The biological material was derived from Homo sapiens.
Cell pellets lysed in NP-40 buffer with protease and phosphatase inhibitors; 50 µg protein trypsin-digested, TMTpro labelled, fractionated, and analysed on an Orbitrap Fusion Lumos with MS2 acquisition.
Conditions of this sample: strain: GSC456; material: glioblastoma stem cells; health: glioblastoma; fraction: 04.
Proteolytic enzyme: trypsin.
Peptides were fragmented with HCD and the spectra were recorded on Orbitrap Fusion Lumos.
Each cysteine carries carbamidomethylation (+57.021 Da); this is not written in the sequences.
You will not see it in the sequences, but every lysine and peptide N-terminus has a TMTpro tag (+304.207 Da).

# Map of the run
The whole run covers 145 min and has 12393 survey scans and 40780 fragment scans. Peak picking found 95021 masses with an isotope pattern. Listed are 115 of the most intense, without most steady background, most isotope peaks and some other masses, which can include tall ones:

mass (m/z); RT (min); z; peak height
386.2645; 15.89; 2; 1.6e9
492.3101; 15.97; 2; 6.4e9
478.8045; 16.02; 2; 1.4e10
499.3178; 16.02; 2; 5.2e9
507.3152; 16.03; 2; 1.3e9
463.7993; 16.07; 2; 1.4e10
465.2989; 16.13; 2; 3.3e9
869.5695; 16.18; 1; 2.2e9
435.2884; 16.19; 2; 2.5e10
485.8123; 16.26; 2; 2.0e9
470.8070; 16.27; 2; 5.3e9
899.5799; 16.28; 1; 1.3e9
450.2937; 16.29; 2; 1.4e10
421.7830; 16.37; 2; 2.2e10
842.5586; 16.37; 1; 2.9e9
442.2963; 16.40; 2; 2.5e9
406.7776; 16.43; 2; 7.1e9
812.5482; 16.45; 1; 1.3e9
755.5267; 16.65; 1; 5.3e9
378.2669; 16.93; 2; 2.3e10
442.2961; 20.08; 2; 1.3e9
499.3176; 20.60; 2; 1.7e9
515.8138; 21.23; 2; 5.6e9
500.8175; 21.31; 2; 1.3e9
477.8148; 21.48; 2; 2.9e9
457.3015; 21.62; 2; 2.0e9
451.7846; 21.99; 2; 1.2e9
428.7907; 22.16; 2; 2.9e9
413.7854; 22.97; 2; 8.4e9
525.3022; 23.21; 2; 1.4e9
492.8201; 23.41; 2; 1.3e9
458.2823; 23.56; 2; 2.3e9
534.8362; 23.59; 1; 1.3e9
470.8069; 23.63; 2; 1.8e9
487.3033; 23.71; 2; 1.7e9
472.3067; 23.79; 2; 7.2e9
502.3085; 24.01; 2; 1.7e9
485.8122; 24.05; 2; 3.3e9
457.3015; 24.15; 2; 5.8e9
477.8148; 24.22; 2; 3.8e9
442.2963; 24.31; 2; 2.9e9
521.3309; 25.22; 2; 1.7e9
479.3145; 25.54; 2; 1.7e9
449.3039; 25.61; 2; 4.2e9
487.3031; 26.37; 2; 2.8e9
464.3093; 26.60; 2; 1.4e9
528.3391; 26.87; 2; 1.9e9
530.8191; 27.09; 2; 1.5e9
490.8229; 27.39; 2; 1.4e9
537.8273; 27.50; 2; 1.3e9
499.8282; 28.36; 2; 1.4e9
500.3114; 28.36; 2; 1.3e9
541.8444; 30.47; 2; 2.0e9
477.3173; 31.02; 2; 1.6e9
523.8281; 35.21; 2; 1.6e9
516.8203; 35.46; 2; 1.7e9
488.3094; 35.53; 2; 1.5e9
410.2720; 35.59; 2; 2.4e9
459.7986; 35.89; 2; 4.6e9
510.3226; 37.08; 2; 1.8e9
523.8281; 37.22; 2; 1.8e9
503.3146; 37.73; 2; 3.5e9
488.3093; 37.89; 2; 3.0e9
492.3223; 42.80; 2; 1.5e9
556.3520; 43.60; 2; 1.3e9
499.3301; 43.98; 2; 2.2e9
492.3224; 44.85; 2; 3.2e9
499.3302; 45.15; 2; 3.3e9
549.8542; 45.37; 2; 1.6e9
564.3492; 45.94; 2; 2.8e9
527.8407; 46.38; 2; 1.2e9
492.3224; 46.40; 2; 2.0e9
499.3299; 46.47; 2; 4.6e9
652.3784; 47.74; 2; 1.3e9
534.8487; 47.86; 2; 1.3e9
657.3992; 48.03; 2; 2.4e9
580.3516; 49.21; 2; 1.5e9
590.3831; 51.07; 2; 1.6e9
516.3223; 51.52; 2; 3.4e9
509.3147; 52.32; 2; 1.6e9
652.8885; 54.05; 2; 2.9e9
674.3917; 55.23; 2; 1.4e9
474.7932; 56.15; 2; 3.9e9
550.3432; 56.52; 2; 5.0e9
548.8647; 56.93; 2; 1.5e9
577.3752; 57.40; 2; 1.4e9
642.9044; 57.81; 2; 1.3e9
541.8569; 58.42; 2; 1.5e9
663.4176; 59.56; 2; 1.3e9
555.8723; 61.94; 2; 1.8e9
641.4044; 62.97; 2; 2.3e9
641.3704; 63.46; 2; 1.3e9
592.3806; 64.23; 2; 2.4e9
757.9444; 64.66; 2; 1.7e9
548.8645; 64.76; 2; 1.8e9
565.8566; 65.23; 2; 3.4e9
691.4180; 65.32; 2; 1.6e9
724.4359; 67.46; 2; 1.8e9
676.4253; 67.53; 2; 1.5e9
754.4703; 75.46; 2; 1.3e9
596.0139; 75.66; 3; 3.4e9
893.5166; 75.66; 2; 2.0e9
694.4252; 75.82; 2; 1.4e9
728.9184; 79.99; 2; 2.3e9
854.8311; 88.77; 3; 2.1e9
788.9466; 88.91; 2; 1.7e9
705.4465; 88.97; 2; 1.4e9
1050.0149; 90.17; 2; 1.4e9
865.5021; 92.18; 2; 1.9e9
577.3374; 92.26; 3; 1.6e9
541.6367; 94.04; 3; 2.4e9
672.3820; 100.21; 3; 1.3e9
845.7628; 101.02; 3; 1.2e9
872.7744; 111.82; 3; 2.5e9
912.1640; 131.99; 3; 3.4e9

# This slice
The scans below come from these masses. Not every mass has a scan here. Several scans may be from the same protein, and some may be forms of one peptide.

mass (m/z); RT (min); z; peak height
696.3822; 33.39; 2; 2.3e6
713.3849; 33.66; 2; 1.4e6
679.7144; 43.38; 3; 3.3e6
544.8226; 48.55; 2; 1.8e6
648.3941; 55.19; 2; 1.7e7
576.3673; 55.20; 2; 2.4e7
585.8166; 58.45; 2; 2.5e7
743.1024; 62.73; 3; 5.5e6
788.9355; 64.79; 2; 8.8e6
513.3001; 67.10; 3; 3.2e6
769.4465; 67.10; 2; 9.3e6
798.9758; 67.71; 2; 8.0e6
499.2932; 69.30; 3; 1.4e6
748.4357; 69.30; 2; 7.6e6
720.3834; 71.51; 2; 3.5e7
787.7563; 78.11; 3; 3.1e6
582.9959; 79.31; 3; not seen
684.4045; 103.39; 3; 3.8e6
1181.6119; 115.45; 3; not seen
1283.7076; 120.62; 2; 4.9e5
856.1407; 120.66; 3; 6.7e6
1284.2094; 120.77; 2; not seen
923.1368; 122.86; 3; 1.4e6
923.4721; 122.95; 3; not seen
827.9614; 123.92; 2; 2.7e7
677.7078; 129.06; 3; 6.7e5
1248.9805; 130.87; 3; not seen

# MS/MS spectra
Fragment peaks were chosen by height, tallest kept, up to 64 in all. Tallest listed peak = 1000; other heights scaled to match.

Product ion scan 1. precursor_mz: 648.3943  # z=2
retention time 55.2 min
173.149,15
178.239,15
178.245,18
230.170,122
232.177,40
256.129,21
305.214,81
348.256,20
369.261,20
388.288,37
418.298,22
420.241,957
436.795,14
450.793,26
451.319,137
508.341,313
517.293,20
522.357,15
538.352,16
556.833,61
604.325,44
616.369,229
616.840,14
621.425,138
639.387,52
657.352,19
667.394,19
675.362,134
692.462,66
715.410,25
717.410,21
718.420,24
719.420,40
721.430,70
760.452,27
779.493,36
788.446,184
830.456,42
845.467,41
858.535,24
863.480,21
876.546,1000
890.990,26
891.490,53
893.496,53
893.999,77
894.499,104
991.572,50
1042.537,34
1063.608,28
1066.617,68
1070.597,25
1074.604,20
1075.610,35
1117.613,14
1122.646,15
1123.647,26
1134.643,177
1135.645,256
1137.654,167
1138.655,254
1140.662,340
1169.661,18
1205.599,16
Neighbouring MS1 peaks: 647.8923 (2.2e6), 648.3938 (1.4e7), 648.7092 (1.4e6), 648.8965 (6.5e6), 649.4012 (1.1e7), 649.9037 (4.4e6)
Best hit: DPSAIGK (confidence 0.95)
Source protein: Caspase-6 (CASP6, P55212)
What each peak is:
- 451.32: y1 +K
- 508.34: y2 +G
- 621.43: y3 +I
- 692.46: y4 +A
- 779.49: y5 +S
- 876.55: y6 +P
- 420.24: b1 +D
- 517.29: b2 +P
- 604.33: b3 +S
- 675.36: b4 +A
- 788.45: b5 +I
- 845.47: b6 +G
- 858.54: y6-H2O
- 657.35: b4-H2O
- 760.45: a5
- 639.39: prec-H2O²⁺
- 256.13: int PSA
- 305.21: intact tag

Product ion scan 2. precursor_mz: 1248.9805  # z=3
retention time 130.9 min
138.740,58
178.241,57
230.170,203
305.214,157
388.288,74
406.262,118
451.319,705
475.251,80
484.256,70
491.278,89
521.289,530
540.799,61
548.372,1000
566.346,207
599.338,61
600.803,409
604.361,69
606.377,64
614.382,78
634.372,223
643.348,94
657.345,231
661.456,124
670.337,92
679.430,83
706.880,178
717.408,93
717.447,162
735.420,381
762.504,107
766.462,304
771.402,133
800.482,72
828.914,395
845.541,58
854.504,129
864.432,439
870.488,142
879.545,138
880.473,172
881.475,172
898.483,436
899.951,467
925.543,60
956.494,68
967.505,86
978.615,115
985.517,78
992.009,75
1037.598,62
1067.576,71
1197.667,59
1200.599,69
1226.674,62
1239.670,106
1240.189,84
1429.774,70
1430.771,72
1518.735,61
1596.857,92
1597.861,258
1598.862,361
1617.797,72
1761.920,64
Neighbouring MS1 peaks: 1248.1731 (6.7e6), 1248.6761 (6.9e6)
Best hit: ADIIHACDIVEDAAIAYGYNNIQM(+15.99)TLPK via the M+1 peak (confidence 0.99)
Source protein: Phenylalanine--tRNA ligase beta subunit (FARSB, Q9NSD9)
What each peak is:
- 451.32: y1 +K
- 548.37: y2 +P
- 661.46: y3 +L
- 762.50: y4 +T
- 1037.60: y6 +QM(+15.99)
- 1598.86: y11
- 1761.92: y12 +Y
- 491.28: b2 +AD
- 604.36: b3 +I
- 717.45: b4 +I
- 854.50: b5 +H
- 925.54: b6 +A
- 1200.60: b8 +CD
- 600.80: b8²⁺
- 657.35: b9²⁺ +I
- 706.88: b10²⁺ +V
- 771.40: b11²⁺ +E
- 828.91: b12²⁺ +D
- 864.43: b13²⁺ +A
- 899.95: b14²⁺ +A
- 956.49: b15²⁺ +I
- 992.01: b16²⁺ +A
- 845.54: y5-CH4SO
- 305.21: intact tag

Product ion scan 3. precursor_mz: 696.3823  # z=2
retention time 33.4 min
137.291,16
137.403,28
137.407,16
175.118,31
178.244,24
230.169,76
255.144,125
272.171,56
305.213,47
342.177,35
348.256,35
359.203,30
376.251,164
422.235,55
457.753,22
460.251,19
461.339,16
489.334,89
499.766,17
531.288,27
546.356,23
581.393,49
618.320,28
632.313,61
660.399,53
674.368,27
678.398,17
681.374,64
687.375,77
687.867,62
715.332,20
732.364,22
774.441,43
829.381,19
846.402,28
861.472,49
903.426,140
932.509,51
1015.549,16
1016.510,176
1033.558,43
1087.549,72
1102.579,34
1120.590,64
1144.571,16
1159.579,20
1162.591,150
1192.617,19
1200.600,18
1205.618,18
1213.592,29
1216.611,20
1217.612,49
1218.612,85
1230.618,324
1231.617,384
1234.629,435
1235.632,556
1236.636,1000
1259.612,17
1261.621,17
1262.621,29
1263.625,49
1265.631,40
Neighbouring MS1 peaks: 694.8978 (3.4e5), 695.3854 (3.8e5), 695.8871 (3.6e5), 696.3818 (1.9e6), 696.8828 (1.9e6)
Best hit: AIGNNSATSPR (confidence 0.99)
Source protein: TGF-beta-activated kinase 1 and MAP3K7-binding protein 2 (TAB2, Q9NYJ8)
What each peak is:
- 175.12: y1 +R
- 272.17: y2 +P
- 359.20: y3 +S
- 460.25: y4 +T
- 531.29: y5 +A
- 618.32: y6 +S
- 732.36: y7 +N
- 846.40: y8 +N
- 903.43: y9 +G
- 1016.51: y10 +I
- 376.25: b1 +A
- 489.33: b2 +I
- 546.36: b3 +G
- 660.40: b4 +N
- 774.44: b5 +N
- 861.47: b6 +S
- 932.51: b7 +A
- 1033.56: b8 +T
- 1120.59: b9 +S
- 255.14: y2-NH3
- 342.18: y3-NH3
- 715.33: y7-NH3
- 829.38: y8-NH3
- 1015.55: b8-H2O
- 1102.58: b9-H2O
- 348.26: a1
- 461.34: a2
- 687.38: prec-H2O²⁺
- 687.87: prec-NH3²⁺
- 305.21: intact tag

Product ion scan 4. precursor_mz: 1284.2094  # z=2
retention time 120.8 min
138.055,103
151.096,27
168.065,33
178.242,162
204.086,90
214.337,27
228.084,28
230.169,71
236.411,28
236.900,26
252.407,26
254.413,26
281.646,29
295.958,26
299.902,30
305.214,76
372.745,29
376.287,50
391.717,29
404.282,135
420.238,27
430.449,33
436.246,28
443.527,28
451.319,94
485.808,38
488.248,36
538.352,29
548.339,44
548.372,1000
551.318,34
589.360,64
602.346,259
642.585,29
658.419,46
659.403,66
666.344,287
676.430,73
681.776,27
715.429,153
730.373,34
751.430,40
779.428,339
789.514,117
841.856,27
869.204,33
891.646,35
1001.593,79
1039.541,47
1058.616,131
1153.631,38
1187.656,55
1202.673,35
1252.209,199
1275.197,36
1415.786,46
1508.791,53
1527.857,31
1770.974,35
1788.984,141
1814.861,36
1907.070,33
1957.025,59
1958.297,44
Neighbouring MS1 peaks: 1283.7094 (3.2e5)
Best hit: VM(+15.99)DIPYLNLEGPDLQPK via the M+1 peak (confidence 0.99)
Source protein: Poly(A)-specific ribonuclease PARN (PARN, O95453)
What each peak is:
- 451.32: y1 +K
- 548.37: y2 +P
- 676.43: y3 +Q
- 789.51: y4 +L
- 1001.59: y6 +PD
- 1058.62: y7 +G
- 1187.66: y8 +E
- 1527.86: y11 +LNL
- 404.28: b1 +V
- 551.32: b2 +M(+15.99)
- 666.34: b3 +D
- 779.43: b4 +I
- 1039.54: b6 +PY
- 1508.79: b10
- 658.42: y3-H2O
- 659.40: y3-NH3
- 602.35: b3-CH4SO
- 715.43: b4-CH4SO
- 1202.67: b8-CH4SO
- 376.29: a1
- 751.43: a4
- 1275.20: prec-NH3²⁺
- 488.25: int PYLN
- 730.37: int PYLNLE
- 305.21: intact tag

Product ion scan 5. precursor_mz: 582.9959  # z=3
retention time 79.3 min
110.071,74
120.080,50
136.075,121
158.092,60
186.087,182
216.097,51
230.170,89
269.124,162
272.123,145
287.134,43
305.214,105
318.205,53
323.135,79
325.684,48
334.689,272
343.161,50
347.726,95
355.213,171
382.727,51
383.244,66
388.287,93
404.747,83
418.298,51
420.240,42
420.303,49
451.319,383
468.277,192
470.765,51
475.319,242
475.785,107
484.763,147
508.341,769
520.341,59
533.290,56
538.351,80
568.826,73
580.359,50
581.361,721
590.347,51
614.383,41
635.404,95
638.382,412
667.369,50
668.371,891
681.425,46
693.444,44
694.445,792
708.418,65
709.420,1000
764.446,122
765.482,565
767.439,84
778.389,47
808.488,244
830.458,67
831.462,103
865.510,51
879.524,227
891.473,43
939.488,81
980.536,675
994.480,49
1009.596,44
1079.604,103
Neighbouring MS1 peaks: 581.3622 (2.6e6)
Best hit: GIYAVGDVCGK (confidence 0.99)
Source protein: Glutathione reductase, mitochondrial (GSR, P00390)
What each peak is:
- 451.32: y1 +K
- 508.34: y2 +G
- 668.37: y3 +C
- 334.69: y3²⁺
- 767.44: y4 +V
- 939.49: y6 +GD
- 475.32: b2 +GI
- 638.38: b3 +Y
- 709.42: b4 +A
- 808.49: b5 +V
- 865.51: b6 +G
- 980.54: b7 +D
- 1079.60: b8 +V
- 681.43: a4
- 272.12: int VGD
- 343.16: int AVGD
- 136.08: imm Y
- 305.21: intact tag

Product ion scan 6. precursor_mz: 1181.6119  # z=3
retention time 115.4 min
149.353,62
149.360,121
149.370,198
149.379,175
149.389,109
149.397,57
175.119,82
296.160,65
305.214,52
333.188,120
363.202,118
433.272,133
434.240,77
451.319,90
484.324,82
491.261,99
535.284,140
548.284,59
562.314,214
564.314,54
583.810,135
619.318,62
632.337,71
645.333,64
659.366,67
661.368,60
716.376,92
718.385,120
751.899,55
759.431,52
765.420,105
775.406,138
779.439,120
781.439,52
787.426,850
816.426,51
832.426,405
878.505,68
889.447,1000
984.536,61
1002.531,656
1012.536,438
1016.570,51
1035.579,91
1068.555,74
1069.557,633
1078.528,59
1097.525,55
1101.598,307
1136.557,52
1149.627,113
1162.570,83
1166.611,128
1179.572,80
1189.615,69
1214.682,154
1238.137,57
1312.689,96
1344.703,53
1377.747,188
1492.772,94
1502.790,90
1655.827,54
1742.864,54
Best hit: QEPQPQGPPPAAGAVASYDYLVIGGGSGGLASAR (confidence 0.99)
Source protein: Glutathione reductase, mitochondrial (GSR, P00390)
What each peak is:
- 175.12: y1 +R
- 333.19: y3 +SA
- 718.39: y8
- 775.41: y9 +G
- 832.43: y10 +G
- 889.45: y11 +G
- 1002.53: y12 +I
- 1101.60: y13 +V
- 1214.68: y14 +L
- 1377.75: y15 +Y
- 1492.77: y16 +D
- 1655.83: y17 +Y
- 1742.86: y18 +S
- 433.27: b1 +Q
- 562.31: b2 +E
- 659.37: b3 +P
- 787.43: b4 +Q
- 1012.54: b6 +PQ
- 1069.56: b7 +G
- 1166.61: b8 +P
- 1502.79: b12
- 759.43: a4
- 984.54: a6
- 363.20: int PPPA
- 434.24: int PPPAA
- 491.26: int PPPAAG
- 305.21: intact tag

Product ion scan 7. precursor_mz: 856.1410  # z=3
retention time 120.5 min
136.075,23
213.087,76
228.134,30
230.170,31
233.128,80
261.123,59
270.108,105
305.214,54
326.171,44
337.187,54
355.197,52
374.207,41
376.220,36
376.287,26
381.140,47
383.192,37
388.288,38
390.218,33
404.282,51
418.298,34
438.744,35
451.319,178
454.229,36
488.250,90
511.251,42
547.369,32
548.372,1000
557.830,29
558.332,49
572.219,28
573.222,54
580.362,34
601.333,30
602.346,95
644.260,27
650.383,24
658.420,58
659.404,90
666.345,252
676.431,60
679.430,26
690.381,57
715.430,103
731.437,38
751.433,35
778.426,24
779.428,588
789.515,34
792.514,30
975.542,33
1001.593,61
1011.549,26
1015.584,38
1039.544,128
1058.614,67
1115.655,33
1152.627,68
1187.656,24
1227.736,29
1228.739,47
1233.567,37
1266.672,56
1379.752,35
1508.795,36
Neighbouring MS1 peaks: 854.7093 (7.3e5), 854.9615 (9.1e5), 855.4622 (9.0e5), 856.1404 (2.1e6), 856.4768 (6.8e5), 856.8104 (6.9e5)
Best hit: VM(+15.99)DIPYLNLEGPDLQPK (confidence 0.99)
Source protein: Poly(A)-specific ribonuclease PARN (PARN, O95453)
What each peak is:
- 451.32: y1 +K
- 548.37: y2 +P
- 676.43: y3 +Q
- 789.52: y4 +L
- 1001.59: y6 +PD
- 1058.61: y7 +G
- 1187.66: y8 +E
- 404.28: b1 +V
- 666.35: b3 +M(+15.99)D
- 779.43: b4 +I
- 1039.54: b6 +PY
- 1152.63: b7 +L
- 1266.67: b8 +N
- 1379.75: b9 +L
- 1508.80: b10 +E
- 658.42: y3-H2O
- 659.40: y3-NH3
- 602.35: b3-CH4SO
- 715.43: b4-CH4SO
- 975.54: b6-CH4SO
- 376.29: a1
- 751.43: a4
- 1011.55: a6
- 213.09: int PD
- 228.13: int LN
- 233.13: int PY-CO
- 261.12: int PY
- 270.11: int GPD
- 326.17: int DIP
- 374.21: int IPY
- 383.19: int GPDL
- 454.23: int PDLQ
- 488.25: int PYLN
- 601.33: int PYLNL
- 136.08: imm Y
- 305.21: intact tag

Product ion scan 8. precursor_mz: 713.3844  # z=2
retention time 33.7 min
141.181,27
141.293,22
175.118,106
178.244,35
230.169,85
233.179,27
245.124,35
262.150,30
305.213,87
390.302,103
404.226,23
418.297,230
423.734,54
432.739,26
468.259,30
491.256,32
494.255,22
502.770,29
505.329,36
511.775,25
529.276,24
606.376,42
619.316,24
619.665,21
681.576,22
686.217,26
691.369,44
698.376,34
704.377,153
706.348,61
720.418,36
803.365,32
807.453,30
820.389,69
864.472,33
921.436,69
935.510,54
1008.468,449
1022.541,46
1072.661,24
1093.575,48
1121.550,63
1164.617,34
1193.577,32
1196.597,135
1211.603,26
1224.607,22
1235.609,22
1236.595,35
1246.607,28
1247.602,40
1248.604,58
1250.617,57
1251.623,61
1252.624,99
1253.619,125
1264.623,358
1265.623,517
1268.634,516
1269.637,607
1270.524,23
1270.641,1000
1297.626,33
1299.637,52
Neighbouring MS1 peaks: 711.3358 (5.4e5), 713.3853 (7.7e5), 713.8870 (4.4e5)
Best hit: ISTNSGASAASR (confidence 0.99)
Source protein: TGF-beta-activated kinase 1 and MAP3K7-binding protein 2 (TAB2, Q9NYJ8)
What each peak is:
- 175.12: y1 +R
- 262.15: y2 +S
- 404.23: y4 +AA
- 491.26: y5 +S
- 619.32: y7 +GA
- 706.35: y8 +S
- 820.39: y9 +N
- 921.44: y10 +T
- 1008.47: y11 +S
- 418.30: b1 +I
- 505.33: b2 +S
- 606.38: b3 +T
- 720.42: b4 +N
- 807.45: b5 +S
- 864.47: b6 +G
- 935.51: b7 +A
- 1022.54: b8 +S
- 1093.58: b9 +A
- 1164.62: b10 +A
- 245.12: y2-NH3
- 803.37: y9-NH3
- 390.30: a1
- 704.38: prec-H2O²⁺
- 305.21: intact tag

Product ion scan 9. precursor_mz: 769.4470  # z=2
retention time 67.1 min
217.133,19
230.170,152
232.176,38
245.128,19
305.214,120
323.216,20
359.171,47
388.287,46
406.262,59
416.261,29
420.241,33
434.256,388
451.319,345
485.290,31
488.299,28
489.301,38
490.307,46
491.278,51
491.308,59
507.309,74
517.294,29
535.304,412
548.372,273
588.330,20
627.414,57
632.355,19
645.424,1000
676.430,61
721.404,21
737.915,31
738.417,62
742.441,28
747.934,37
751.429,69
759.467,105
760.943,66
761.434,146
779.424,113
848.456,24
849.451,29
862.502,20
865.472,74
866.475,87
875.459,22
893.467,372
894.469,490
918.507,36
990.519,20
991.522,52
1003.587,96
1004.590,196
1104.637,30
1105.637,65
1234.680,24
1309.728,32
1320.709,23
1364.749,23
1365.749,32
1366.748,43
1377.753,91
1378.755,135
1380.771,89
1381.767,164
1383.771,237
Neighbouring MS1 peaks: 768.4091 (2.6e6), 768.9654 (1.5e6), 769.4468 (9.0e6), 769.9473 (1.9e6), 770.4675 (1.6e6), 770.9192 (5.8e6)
Best hit: ETPFNPPK (confidence 0.99)
Source protein: Poly(A)-specific ribonuclease PARN (PARN, O95453)
What each peak is:
- 451.32: y1 +K
- 548.37: y2 +P
- 645.42: y3 +P
- 759.47: y4 +N
- 1003.59: y6 +PF
- 1104.64: y7 +T
- 434.26: b1 +E
- 535.30: b2 +T
- 632.36: b3 +P
- 779.42: b4 +F
- 893.47: b5 +N
- 990.52: b6 +P
- 627.41: y3-H2O
- 742.44: y4-NH3
- 517.29: b2-H2O
- 875.46: b5-H2O
- 406.26: a1
- 507.31: a2
- 751.43: a4
- 865.47: a5
- 217.13: int PF-CO
- 245.13: int PF
- 359.17: int PFN
- 305.21: intact tag

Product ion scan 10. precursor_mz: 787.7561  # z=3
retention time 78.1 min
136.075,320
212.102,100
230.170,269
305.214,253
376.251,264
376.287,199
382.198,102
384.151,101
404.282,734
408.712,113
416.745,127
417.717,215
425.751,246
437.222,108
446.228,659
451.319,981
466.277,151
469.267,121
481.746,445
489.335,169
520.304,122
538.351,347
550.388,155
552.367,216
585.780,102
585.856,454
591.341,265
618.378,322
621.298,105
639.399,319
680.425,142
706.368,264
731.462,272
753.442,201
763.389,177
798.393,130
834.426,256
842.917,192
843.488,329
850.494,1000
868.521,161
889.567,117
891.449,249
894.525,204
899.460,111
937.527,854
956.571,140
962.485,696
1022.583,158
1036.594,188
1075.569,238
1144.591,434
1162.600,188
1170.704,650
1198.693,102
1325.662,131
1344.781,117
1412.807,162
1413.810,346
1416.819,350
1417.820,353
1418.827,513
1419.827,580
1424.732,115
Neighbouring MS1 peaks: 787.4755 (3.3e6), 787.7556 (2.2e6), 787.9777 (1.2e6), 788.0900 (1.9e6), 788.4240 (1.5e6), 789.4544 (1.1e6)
Best hit: SQAN(+0.98)GAGALSYVSPNTSK (confidence 0.99)
Source protein: Poly(A)-specific ribonuclease PARN (PARN, O95453)
What each peak is:
- 451.32: y1 +K
- 538.35: y2 +S
- 639.40: y3 +T
- 753.44: y4 +N
- 850.49: y5 +P
- 425.75: y5²⁺
- 937.53: y6 +S
- 469.27: y6²⁺
- 1036.59: y7 +V
- 520.30: b2 +SQ
- 591.34: b3 +A
- 706.37: b4 +N(+0.98)
- 763.39: b5 +G
- 834.43: b6 +A
- 891.45: b7 +G
- 962.49: b8 +A
- 1075.57: b9 +L
- 1162.60: b10 +S
- 1325.66: b11 +Y
- 1424.73: b12 +V
- 416.75: y5-H2O²⁺
- 1144.59: b10-H2O
- 212.10: int PN
- 136.08: imm Y
- 305.21: intact tag

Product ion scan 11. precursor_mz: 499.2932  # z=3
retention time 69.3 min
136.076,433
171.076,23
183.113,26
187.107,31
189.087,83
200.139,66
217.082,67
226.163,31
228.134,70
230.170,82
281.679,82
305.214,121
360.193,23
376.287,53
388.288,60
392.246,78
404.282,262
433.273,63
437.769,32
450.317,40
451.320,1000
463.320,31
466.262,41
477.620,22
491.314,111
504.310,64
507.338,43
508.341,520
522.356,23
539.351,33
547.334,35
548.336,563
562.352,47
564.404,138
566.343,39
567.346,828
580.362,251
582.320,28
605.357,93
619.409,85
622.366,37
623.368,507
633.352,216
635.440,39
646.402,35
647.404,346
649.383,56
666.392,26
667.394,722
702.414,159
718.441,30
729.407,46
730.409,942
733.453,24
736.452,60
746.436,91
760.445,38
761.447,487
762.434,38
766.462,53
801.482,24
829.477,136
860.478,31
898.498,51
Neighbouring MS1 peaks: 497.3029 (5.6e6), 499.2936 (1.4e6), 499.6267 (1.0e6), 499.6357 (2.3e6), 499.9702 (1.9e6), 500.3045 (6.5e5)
Best hit: VYYVSEK (confidence 0.99)
Source protein: 60S ribosome subunit biogenesis protein NIP7 homolog (NIP7, Q9Y221)
What each peak is:
- 451.32: y1 +K
- 226.16: y1²⁺
- 580.36: y2 +E
- 667.39: y3 +S
- 766.46: y4 +V
- 404.28: b1 +V
- 567.35: b2 +Y
- 730.41: b3 +Y
- 829.48: b4 +V
- 562.35: y2-H2O
- 281.68: y2-H2O²⁺
- 649.38: y3-H2O
- 898.50: b5-H2O
- 376.29: a1
- 539.35: a2
- 702.41: a3
- 801.48: a4
- 187.11: int VS
- 189.09: int SE-CO
- 217.08: int SE
- 136.08: imm Y
- 305.21: intact tag

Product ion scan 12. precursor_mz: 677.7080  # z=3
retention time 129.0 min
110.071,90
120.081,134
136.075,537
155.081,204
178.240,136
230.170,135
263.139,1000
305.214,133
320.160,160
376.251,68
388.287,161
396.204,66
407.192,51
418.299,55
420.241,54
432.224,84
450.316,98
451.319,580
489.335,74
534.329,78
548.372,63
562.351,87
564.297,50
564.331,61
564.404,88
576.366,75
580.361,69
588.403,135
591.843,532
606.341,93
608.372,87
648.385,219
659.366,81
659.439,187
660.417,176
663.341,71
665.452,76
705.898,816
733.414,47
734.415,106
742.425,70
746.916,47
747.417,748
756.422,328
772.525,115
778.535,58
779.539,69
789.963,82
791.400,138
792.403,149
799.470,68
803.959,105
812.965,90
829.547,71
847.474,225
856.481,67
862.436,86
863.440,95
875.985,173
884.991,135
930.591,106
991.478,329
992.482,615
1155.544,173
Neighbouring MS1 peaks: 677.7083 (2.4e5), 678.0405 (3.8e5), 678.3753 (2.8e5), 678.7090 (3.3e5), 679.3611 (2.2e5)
Best hit: ALVAIGTHDLDTLSGPF (confidence 0.99)
Source protein: Phenylalanine--tRNA ligase beta subunit (FARSB, Q9NSD9)
What each peak is:
- 263.14: y2 +PF
- 320.16: y3 +G
- 407.19: y4 +S
- 376.25: b1 +A
- 489.34: b2 +L
- 588.40: b3 +V
- 659.44: b4 +A
- 772.53: b5 +I
- 829.55: b6 +G
- 930.59: b7 +T
- 534.33: b8²⁺ +H
- 591.84: b9²⁺ +D
- 648.39: b10²⁺ +L
- 705.90: b11²⁺ +D
- 756.42: b12²⁺ +T
- 812.97: b13²⁺ +L
- 856.48: b14²⁺ +S
- 884.99: b15²⁺ +G
- 747.42: b12-H2O²⁺
- 803.96: b13-H2O²⁺
- 847.47: b14-H2O²⁺
- 875.99: b15-H2O²⁺
- 155.08: int GP
- 110.07: imm H
- 120.08: imm F
- 305.21: intact tag

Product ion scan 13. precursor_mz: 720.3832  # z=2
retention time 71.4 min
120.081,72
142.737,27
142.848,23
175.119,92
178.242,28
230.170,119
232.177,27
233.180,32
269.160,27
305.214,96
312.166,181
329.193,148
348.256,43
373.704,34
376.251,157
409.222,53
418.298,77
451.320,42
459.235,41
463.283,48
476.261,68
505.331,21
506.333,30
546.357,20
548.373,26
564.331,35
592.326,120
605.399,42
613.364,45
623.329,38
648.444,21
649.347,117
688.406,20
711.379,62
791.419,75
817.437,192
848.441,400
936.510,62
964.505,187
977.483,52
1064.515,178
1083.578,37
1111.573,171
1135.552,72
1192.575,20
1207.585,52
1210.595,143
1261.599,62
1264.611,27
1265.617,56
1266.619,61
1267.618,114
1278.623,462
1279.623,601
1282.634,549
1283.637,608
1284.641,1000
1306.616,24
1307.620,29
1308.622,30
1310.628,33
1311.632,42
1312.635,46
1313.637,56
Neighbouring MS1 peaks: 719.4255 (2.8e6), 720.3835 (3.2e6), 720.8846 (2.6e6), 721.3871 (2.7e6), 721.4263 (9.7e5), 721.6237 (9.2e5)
Best hit: ASEGPAFFPGR (confidence 0.99)
Source protein: Phenylalanine--tRNA ligase beta subunit (FARSB, Q9NSD9)
What each peak is:
- 175.12: y1 +R
- 329.19: y3 +PG
- 476.26: y4 +F
- 623.33: y5 +F
- 312.17: y5²⁺
- 791.42: y7 +PA
- 848.44: y8 +G
- 977.48: y9 +E
- 1064.52: y10 +S
- 376.25: b1 +A
- 463.28: b2 +S
- 592.33: b3 +E
- 649.35: b4 +G
- 817.44: b6 +PA
- 964.51: b7 +F
- 1111.57: b8 +F
- 459.24: y4-NH3
- 348.26: a1
- 564.33: a3
- 936.51: a7
- 1083.58: a8
- 711.38: prec-H2O²⁺
- 120.08: imm F
- 305.21: intact tag

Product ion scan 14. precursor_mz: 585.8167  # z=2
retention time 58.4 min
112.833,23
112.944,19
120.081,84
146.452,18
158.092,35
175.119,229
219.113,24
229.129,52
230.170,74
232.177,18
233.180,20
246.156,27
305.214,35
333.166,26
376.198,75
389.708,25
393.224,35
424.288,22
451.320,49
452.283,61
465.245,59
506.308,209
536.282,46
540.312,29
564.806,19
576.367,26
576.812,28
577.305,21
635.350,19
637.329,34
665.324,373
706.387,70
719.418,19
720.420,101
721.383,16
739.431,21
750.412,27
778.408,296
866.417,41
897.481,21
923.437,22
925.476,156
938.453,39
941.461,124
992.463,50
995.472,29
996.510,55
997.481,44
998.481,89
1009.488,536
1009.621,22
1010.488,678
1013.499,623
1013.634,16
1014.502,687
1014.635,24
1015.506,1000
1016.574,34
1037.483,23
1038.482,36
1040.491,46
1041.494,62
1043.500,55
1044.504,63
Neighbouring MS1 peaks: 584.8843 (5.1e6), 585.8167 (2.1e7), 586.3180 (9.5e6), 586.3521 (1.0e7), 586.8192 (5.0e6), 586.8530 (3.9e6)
Best hit: CAEIFAR (confidence 0.99)
Source protein: Phenylalanine--tRNA ligase beta subunit (FARSB, Q9NSD9)
What each peak is:
- 175.12: y1 +R
- 246.16: y2 +A
- 393.22: y3 +F
- 506.31: y4 +I
- 635.35: y5 +E
- 706.39: y6 +A
- 465.25: b1 +C
- 536.28: b2 +A
- 665.32: b3 +E
- 778.41: b4 +I
- 925.48: b5 +F
- 996.51: b6 +A
- 158.09: y1-NH3
- 229.13: y2-NH3
- 376.20: y3-NH3
- 637.33: a3
- 750.41: a4
- 897.48: a5
- 576.81: prec-H2O²⁺
- 577.31: prec-NH3²⁺
- 120.08: imm F
- 305.21: intact tag

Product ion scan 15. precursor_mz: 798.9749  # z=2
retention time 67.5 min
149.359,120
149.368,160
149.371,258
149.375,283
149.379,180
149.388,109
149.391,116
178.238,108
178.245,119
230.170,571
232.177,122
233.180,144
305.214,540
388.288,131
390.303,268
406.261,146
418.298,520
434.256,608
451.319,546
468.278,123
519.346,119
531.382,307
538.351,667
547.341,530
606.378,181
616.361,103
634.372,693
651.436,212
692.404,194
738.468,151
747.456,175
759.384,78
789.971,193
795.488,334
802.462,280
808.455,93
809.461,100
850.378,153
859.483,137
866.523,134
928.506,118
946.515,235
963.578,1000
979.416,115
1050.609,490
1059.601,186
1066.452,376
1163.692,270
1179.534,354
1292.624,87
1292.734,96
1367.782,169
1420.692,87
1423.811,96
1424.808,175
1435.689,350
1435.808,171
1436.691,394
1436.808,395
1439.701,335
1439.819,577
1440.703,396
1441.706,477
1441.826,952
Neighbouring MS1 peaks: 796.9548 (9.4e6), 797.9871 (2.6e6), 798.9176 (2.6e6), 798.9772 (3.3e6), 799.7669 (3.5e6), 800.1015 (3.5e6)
Best hit: ELSPAGSISK (confidence 0.99)
Source protein: Poly(A)-specific ribonuclease PARN (PARN, O95453)
What each peak is:
- 451.32: y1 +K
- 538.35: y2 +S
- 651.44: y3 +I
- 738.47: y4 +S
- 795.49: y5 +G
- 866.52: y6 +A
- 963.58: y7 +P
- 1050.61: y8 +S
- 1163.69: y9 +L
- 434.26: b1 +E
- 547.34: b2 +L
- 634.37: b3 +S
- 802.46: b5 +PA
- 859.48: b6 +G
- 946.52: b7 +S
- 1059.60: b8 +I
- 616.36: b3-H2O
- 928.51: b7-H2O
- 406.26: a1
- 519.35: a2
- 606.38: a3
- 789.97: prec-H2O²⁺
- 305.21: intact tag

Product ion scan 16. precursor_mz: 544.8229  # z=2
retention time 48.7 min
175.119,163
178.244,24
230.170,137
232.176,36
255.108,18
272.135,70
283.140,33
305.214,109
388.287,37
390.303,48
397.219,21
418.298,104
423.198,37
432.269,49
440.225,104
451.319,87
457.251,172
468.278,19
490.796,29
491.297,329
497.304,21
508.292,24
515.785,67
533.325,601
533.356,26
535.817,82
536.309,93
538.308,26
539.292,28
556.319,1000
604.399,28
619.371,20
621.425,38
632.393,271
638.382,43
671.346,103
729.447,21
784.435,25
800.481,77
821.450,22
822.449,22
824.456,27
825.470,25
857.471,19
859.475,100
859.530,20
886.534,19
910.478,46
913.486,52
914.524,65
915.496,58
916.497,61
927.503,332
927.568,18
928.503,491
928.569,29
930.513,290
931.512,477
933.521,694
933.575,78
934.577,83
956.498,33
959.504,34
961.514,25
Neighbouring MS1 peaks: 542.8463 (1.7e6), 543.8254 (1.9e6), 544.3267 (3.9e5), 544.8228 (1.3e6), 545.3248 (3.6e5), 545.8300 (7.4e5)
Best hit: IDVPANR (confidence 0.99)
Source protein: Phenylalanine--tRNA ligase beta subunit (FARSB, Q9NSD9)
What each peak is:
- 175.12: y1 +R
- 457.25: y4 +PAN
- 556.32: y5 +V
- 671.35: y6 +D
- 418.30: b1 +I
- 533.33: b2 +D
- 632.39: b3 +V
- 729.45: b4 +P
- 800.48: b5 +A
- 914.52: b6 +N
- 272.14: y2-NH3
- 440.23: y4-NH3
- 539.29: y5-NH3
- 390.30: a1
- 604.40: a3
- 886.53: a6
- 535.82: prec-H2O²⁺
- 536.31: prec-NH3²⁺
- 283.14: int PAN
- 305.21: intact tag

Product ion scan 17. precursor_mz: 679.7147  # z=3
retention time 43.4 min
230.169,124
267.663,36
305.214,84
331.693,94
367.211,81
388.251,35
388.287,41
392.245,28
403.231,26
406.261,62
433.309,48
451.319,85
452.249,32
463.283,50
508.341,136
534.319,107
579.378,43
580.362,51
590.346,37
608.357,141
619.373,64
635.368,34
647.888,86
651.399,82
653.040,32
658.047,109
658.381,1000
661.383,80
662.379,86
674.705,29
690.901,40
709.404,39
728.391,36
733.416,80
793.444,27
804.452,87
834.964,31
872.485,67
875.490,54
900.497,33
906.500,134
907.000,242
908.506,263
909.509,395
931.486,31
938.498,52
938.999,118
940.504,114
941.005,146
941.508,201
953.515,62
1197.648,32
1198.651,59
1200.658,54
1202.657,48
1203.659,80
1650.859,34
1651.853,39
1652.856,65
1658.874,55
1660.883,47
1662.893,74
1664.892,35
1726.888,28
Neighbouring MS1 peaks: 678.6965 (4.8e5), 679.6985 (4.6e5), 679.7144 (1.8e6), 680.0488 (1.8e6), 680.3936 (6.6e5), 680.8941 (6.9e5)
Best hit: M(+15.99)VCANKEEK (confidence 0.90)
Source protein: Glutathione reductase, mitochondrial (GSR, P00390)
What each peak is:
- 451.32: y1 +K
- 580.36: y2 +E
- 709.40: y3 +E
- 793.44: y8²⁺
- 452.25: b1 +M(+15.99)
- 433.31: y1-H2O
- 619.37: y5-H2O²⁺
- 658.38: prec-CH4SO³⁺
- 305.21: intact tag

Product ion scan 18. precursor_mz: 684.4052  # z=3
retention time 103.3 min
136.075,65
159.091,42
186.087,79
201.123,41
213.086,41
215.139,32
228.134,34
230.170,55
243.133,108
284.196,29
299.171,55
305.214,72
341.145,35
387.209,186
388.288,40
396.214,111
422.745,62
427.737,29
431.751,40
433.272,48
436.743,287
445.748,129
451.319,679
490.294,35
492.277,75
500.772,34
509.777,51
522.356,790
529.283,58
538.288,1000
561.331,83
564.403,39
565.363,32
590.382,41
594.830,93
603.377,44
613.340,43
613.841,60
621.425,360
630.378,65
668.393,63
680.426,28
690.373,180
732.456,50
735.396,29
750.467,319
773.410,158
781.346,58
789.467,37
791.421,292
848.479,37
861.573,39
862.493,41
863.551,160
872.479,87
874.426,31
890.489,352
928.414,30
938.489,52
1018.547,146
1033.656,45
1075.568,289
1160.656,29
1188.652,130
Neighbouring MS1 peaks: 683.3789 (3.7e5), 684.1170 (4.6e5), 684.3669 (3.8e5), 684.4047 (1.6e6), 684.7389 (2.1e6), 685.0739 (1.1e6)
Best hit: QGAETVQGLLEVAK (confidence 0.99)
Source protein: Nucleoside diphosphate phosphatase ENTPD5 (ENTPD5, O75356)
What each peak is:
- 451.32: y1 +K
- 522.36: y2 +A
- 621.43: y3 +V
- 750.47: y4 +E
- 863.55: y5 +L
- 1033.66: y7 +GL
- 433.27: b1 +Q
- 490.29: b2 +G
- 561.33: b3 +A
- 690.37: b4 +E
- 791.42: b5 +T
- 890.49: b6 +V
- 1018.55: b7 +Q
- 1075.57: b8 +G
- 1188.65: b9 +L
- 732.46: y4-H2O
- 773.41: b5-H2O
- 872.48: b6-H2O
- 862.49: a6
- 1160.66: a9
- 186.09: int QG
- 201.12: int TV
- 215.14: int LE-CO
- 228.13: int VQ
- 243.13: int LE
- 284.20: int GLL
- 299.17: int QGL
- 305.21: intact tag

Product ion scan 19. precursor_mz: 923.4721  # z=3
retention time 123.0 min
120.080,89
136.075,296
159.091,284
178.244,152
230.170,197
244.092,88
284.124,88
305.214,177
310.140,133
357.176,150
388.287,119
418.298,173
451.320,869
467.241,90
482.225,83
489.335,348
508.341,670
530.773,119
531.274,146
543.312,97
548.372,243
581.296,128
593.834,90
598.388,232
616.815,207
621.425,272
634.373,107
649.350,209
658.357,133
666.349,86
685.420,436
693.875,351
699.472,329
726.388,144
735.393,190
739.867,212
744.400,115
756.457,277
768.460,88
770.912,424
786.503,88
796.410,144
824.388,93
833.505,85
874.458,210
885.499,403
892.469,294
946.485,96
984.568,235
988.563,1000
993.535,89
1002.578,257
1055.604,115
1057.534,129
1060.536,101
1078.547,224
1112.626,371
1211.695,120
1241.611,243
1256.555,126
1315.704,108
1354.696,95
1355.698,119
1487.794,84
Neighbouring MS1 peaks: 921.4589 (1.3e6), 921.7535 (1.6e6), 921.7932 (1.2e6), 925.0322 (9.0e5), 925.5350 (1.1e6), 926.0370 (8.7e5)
Best hit: ETVNGSWYIQDLCEM(+15.99)LGK via the M+1 peak (confidence 0.99)
Source protein: Caspase-6 (CASP6, P55212)
What each peak is:
- 451.32: y1 +K
- 508.34: y2 +G
- 621.43: y3 +L
- 768.46: y4 +M(+15.99)
- 1057.53: y6 +CE
- 634.37: b3 +ETV
- 892.47: b6 +NGS
- 1078.55: b7 +W
- 1241.61: b8 +Y
- 1354.70: b9 +I
- 833.51: y5-CH4SO
- 993.54: y6-CH4SO
- 874.46: b6-H2O
- 1060.54: b7-H2O
- 357.18: int IQD
- 136.08: imm Y
- 159.09: imm W
- 305.21: intact tag
- 1355.70: b9 M+1

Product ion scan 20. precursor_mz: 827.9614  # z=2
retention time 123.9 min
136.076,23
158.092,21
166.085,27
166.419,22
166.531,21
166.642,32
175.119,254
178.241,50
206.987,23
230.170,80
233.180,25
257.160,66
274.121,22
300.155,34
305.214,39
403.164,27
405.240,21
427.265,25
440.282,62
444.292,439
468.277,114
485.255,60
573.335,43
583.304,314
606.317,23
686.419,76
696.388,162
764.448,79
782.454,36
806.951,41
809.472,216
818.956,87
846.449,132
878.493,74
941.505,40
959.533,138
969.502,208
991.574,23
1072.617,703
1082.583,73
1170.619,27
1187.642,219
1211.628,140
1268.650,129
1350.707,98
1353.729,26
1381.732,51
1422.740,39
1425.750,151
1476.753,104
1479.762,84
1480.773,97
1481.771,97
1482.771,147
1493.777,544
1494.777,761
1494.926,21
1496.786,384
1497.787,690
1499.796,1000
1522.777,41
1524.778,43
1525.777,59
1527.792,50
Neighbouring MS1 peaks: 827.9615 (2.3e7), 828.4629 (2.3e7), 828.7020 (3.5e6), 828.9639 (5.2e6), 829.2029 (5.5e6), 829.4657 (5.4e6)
Best hit: YDLLCLEGLVR (confidence 0.99)
Source protein: Phenylalanine--tRNA ligase beta subunit (FARSB, Q9NSD9)
What each peak is:
- 175.12: y1 +R
- 444.29: y4 +GLV
- 573.34: y5 +E
- 686.42: y6 +L
- 846.45: y7 +C
- 959.53: y8 +L
- 1072.62: y9 +L
- 1187.64: y10 +D
- 468.28: b1 +Y
- 583.30: b2 +D
- 696.39: b3 +L
- 809.47: b4 +L
- 969.50: b5 +C
- 1082.58: b6 +L
- 1211.63: b7 +E
- 1268.65: b8 +G
- 1381.73: b9 +L
- 158.09: y1-NH3
- 257.16: y2-NH3
- 427.27: y4-NH3
- 1170.62: y10-NH3
- 440.28: a1
- 941.51: a5
- 818.96: prec-H2O²⁺
- 274.12: int LC
- 300.16: int LEG
- 403.16: int CLE
- 136.08: imm Y
- 305.21: intact tag

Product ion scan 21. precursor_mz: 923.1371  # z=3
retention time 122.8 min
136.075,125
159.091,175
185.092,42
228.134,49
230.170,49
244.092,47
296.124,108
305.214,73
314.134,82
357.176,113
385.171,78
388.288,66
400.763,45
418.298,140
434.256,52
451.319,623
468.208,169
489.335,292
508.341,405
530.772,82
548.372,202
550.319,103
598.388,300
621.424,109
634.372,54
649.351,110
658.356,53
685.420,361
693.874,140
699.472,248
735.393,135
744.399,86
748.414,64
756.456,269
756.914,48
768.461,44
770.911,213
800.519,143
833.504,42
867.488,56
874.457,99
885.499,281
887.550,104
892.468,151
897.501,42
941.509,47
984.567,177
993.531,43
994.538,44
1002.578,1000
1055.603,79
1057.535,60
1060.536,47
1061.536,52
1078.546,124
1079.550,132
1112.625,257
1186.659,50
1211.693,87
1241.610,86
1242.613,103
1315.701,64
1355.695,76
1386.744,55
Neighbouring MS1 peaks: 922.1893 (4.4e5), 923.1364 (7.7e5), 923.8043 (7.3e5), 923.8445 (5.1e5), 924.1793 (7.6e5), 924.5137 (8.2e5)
Best hit: ETVNGSWYIQDLCEM(+15.99)LGK (confidence 0.99)
Source protein: Caspase-6 (CASP6, P55212)
What each peak is:
- 451.32: y1 +K
- 508.34: y2 +G
- 621.42: y3 +L
- 768.46: y4 +M(+15.99)
- 897.50: y5 +E
- 1057.54: y6 +C
- 434.26: b1 +E
- 634.37: b3 +TV
- 748.41: b4 +N
- 892.47: b6 +GS
- 1078.55: b7 +W
- 1241.61: b8 +Y
- 833.50: y5-CH4SO
- 993.53: y6-CH4SO
- 874.46: b6-H2O
- 1060.54: b7-H2O
- 357.18: int IQD
- 136.08: imm Y
- 159.09: imm W
- 305.21: intact tag
- 994.54: y6-CH4SO M+1
- 1061.54: b7-H2O M+1
- 1079.55: b7 M+1
- 1242.61: b8 M+1

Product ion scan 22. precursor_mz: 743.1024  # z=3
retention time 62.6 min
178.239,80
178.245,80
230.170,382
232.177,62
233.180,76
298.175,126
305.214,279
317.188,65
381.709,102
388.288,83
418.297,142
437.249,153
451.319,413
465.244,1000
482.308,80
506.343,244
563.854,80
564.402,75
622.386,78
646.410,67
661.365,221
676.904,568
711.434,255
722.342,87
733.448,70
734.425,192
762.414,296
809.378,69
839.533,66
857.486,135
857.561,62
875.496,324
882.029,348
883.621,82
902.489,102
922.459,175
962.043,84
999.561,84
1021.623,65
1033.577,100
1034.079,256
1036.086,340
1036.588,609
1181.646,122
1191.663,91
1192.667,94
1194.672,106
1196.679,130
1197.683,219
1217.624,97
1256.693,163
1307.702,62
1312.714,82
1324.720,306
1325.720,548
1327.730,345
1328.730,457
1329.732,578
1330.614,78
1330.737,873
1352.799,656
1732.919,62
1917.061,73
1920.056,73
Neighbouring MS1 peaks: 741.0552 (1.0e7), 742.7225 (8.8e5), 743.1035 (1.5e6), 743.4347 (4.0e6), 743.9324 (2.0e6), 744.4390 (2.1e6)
Best hit: CPVTIPEDQKK (confidence 0.99)
Source protein: Poly(A)-specific ribonuclease PARN (PARN, O95453)
What each peak is:
- 451.32: y1 +K
- 883.62: y2 +K
- 506.34: y3²⁺ +Q
- 563.85: y4²⁺ +D
- 1352.80: y6 +PE
- 676.90: y6²⁺
- 733.45: y7²⁺ +I
- 882.03: y10²⁺ +PVT
- 465.24: b1 +C
- 661.37: b3 +PV
- 762.41: b4 +T
- 875.50: b5 +I
- 857.49: b5-H2O
- 437.25: a1
- 298.18: int PVT
- 902.49: int PEDQK
- 305.21: intact tag

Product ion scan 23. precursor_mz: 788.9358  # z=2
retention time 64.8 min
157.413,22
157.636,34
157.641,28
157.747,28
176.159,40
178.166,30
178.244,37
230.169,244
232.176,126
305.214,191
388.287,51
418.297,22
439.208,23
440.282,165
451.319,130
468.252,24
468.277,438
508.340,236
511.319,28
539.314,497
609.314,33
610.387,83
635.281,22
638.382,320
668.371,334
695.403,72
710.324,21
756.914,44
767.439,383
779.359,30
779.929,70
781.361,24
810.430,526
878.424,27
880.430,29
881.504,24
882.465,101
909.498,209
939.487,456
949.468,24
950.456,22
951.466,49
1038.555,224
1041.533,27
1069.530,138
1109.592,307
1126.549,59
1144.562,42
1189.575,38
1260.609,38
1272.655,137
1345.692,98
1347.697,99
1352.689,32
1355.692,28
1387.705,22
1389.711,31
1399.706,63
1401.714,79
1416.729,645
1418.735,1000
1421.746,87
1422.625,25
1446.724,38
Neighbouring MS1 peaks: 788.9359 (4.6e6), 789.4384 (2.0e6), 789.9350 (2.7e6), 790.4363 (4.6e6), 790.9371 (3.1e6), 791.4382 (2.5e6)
Relative to scan 5, this peptide measures about 170.11 Da lighter. Shared peaks include scan 5's y1, y2, y3, y4 and y6. Shifted by that mass: scan 5's b3 to 468.28 (b1 here), b4 to 539.31 (b2 here), b5 to 638.38 (b3 here), b6 to 695.40 (b4 here), b7 to 810.43 (b5 here).
Best hit: YAVGDVCGK (confidence 0.99)
Source protein: Glutathione reductase, mitochondrial (GSR, P00390)
What each peak is:
- 451.32: y1 +K
- 508.34: y2 +G
- 668.37: y3 +C
- 767.44: y4 +V
- 882.47: y5 +D
- 939.49: y6 +G
- 1038.56: y7 +V
- 1109.59: y8 +A
- 468.28: b1 +Y
- 539.31: b2 +A
- 638.38: b3 +V
- 695.40: b4 +G
- 810.43: b5 +D
- 909.50: b6 +V
- 1069.53: b7 +C
- 1126.55: b8 +G
- 440.28: a1
- 511.32: a2
- 610.39: a3
- 881.50: a6
- 1041.53: a7
- 779.93: prec-H2O²⁺
- 305.21: intact tag

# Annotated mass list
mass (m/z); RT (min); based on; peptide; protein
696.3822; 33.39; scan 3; AIGNNSATSPR; TAB2
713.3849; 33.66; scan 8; ISTNSGASAASR; TAB2
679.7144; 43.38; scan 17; M(+15.99)VCANKEEK; GSR
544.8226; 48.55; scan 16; IDVPANR; FARSB
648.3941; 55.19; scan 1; DPSAIGK; CASP6
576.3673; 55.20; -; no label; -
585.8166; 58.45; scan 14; CAEIFAR; FARSB
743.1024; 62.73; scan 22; CPVTIPEDQKK; PARN
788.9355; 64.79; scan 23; YAVGDVCGK; GSR
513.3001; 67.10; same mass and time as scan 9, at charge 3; ETPFNPPK; PARN
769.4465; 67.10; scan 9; ETPFNPPK; PARN
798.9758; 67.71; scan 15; ELSPAGSISK; PARN
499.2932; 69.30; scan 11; VYYVSEK; NIP7
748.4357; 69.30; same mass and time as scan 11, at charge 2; VYYVSEK; NIP7
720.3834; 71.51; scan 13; ASEGPAFFPGR; FARSB
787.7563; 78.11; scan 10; SQAN(+0.98)GAGALSYVSPNTSK; PARN
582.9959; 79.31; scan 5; GIYAVGDVCGK; GSR
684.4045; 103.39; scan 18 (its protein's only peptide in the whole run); QGAETVQGLLEVAK; ENTPD5 (rests on one peptide)
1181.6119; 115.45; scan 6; QEPQPQGPPPAAGAVASYDYLVIGGGSGGLASAR; GSR
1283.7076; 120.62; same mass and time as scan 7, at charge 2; VM(+15.99)DIPYLNLEGPDLQPK; PARN
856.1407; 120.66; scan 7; VM(+15.99)DIPYLNLEGPDLQPK; PARN
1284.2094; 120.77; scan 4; VM(+15.99)DIPYLNLEGPDLQPK via the M+1 peak; PARN
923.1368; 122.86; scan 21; ETVNGSWYIQDLCEM(+15.99)LGK; CASP6
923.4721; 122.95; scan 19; ETVNGSWYIQDLCEM(+15.99)LGK via the M+1 peak; CASP6
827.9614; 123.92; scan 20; YDLLCLEGLVR; FARSB
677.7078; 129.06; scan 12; ALVAIGTHDLDTLSGPF; FARSB
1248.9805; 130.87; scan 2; ADIIHACDIVEDAAIAYGYNNIQM(+15.99)TLPK via the M+1 peak; FARSB

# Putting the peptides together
- Scans 1, 19 and 21: 2 peptides of Caspase-6 (CASP6, P55212). These scans cover residues 221-238 and 266-272 of its 293 residues.
- Scans 2, 12, 13, 14, 16 and 20: 6 peptides of Phenylalanine--tRNA ligase beta subunit (FARSB, Q9NSD9). These scans cover residues 65-82, 155-171, 356-383 and 537-554 of its 589 residues.
- Scans 3 and 8: 2 peptides of TGF-beta-activated kinase 1 and MAP3K7-binding protein 2 (TAB2, Q9NYJ8). These scans cover residues 409-420 and 442-452 of its 693 residues.
- Scans 4, 7, 9, 10, 15 and 22: 5 peptides of Poly(A)-specific ribonuclease PARN (PARN, O95453). These scans cover residues 151-179, 352-359, 427-443 and 617-626 of its 639 residues.
- Scans 5, 6, 17 and 23: 4 peptides of Glutathione reductase, mitochondrial (GSR, P00390). These scans cover residues 48-81, 369-379 and 465-473 of its 522 residues.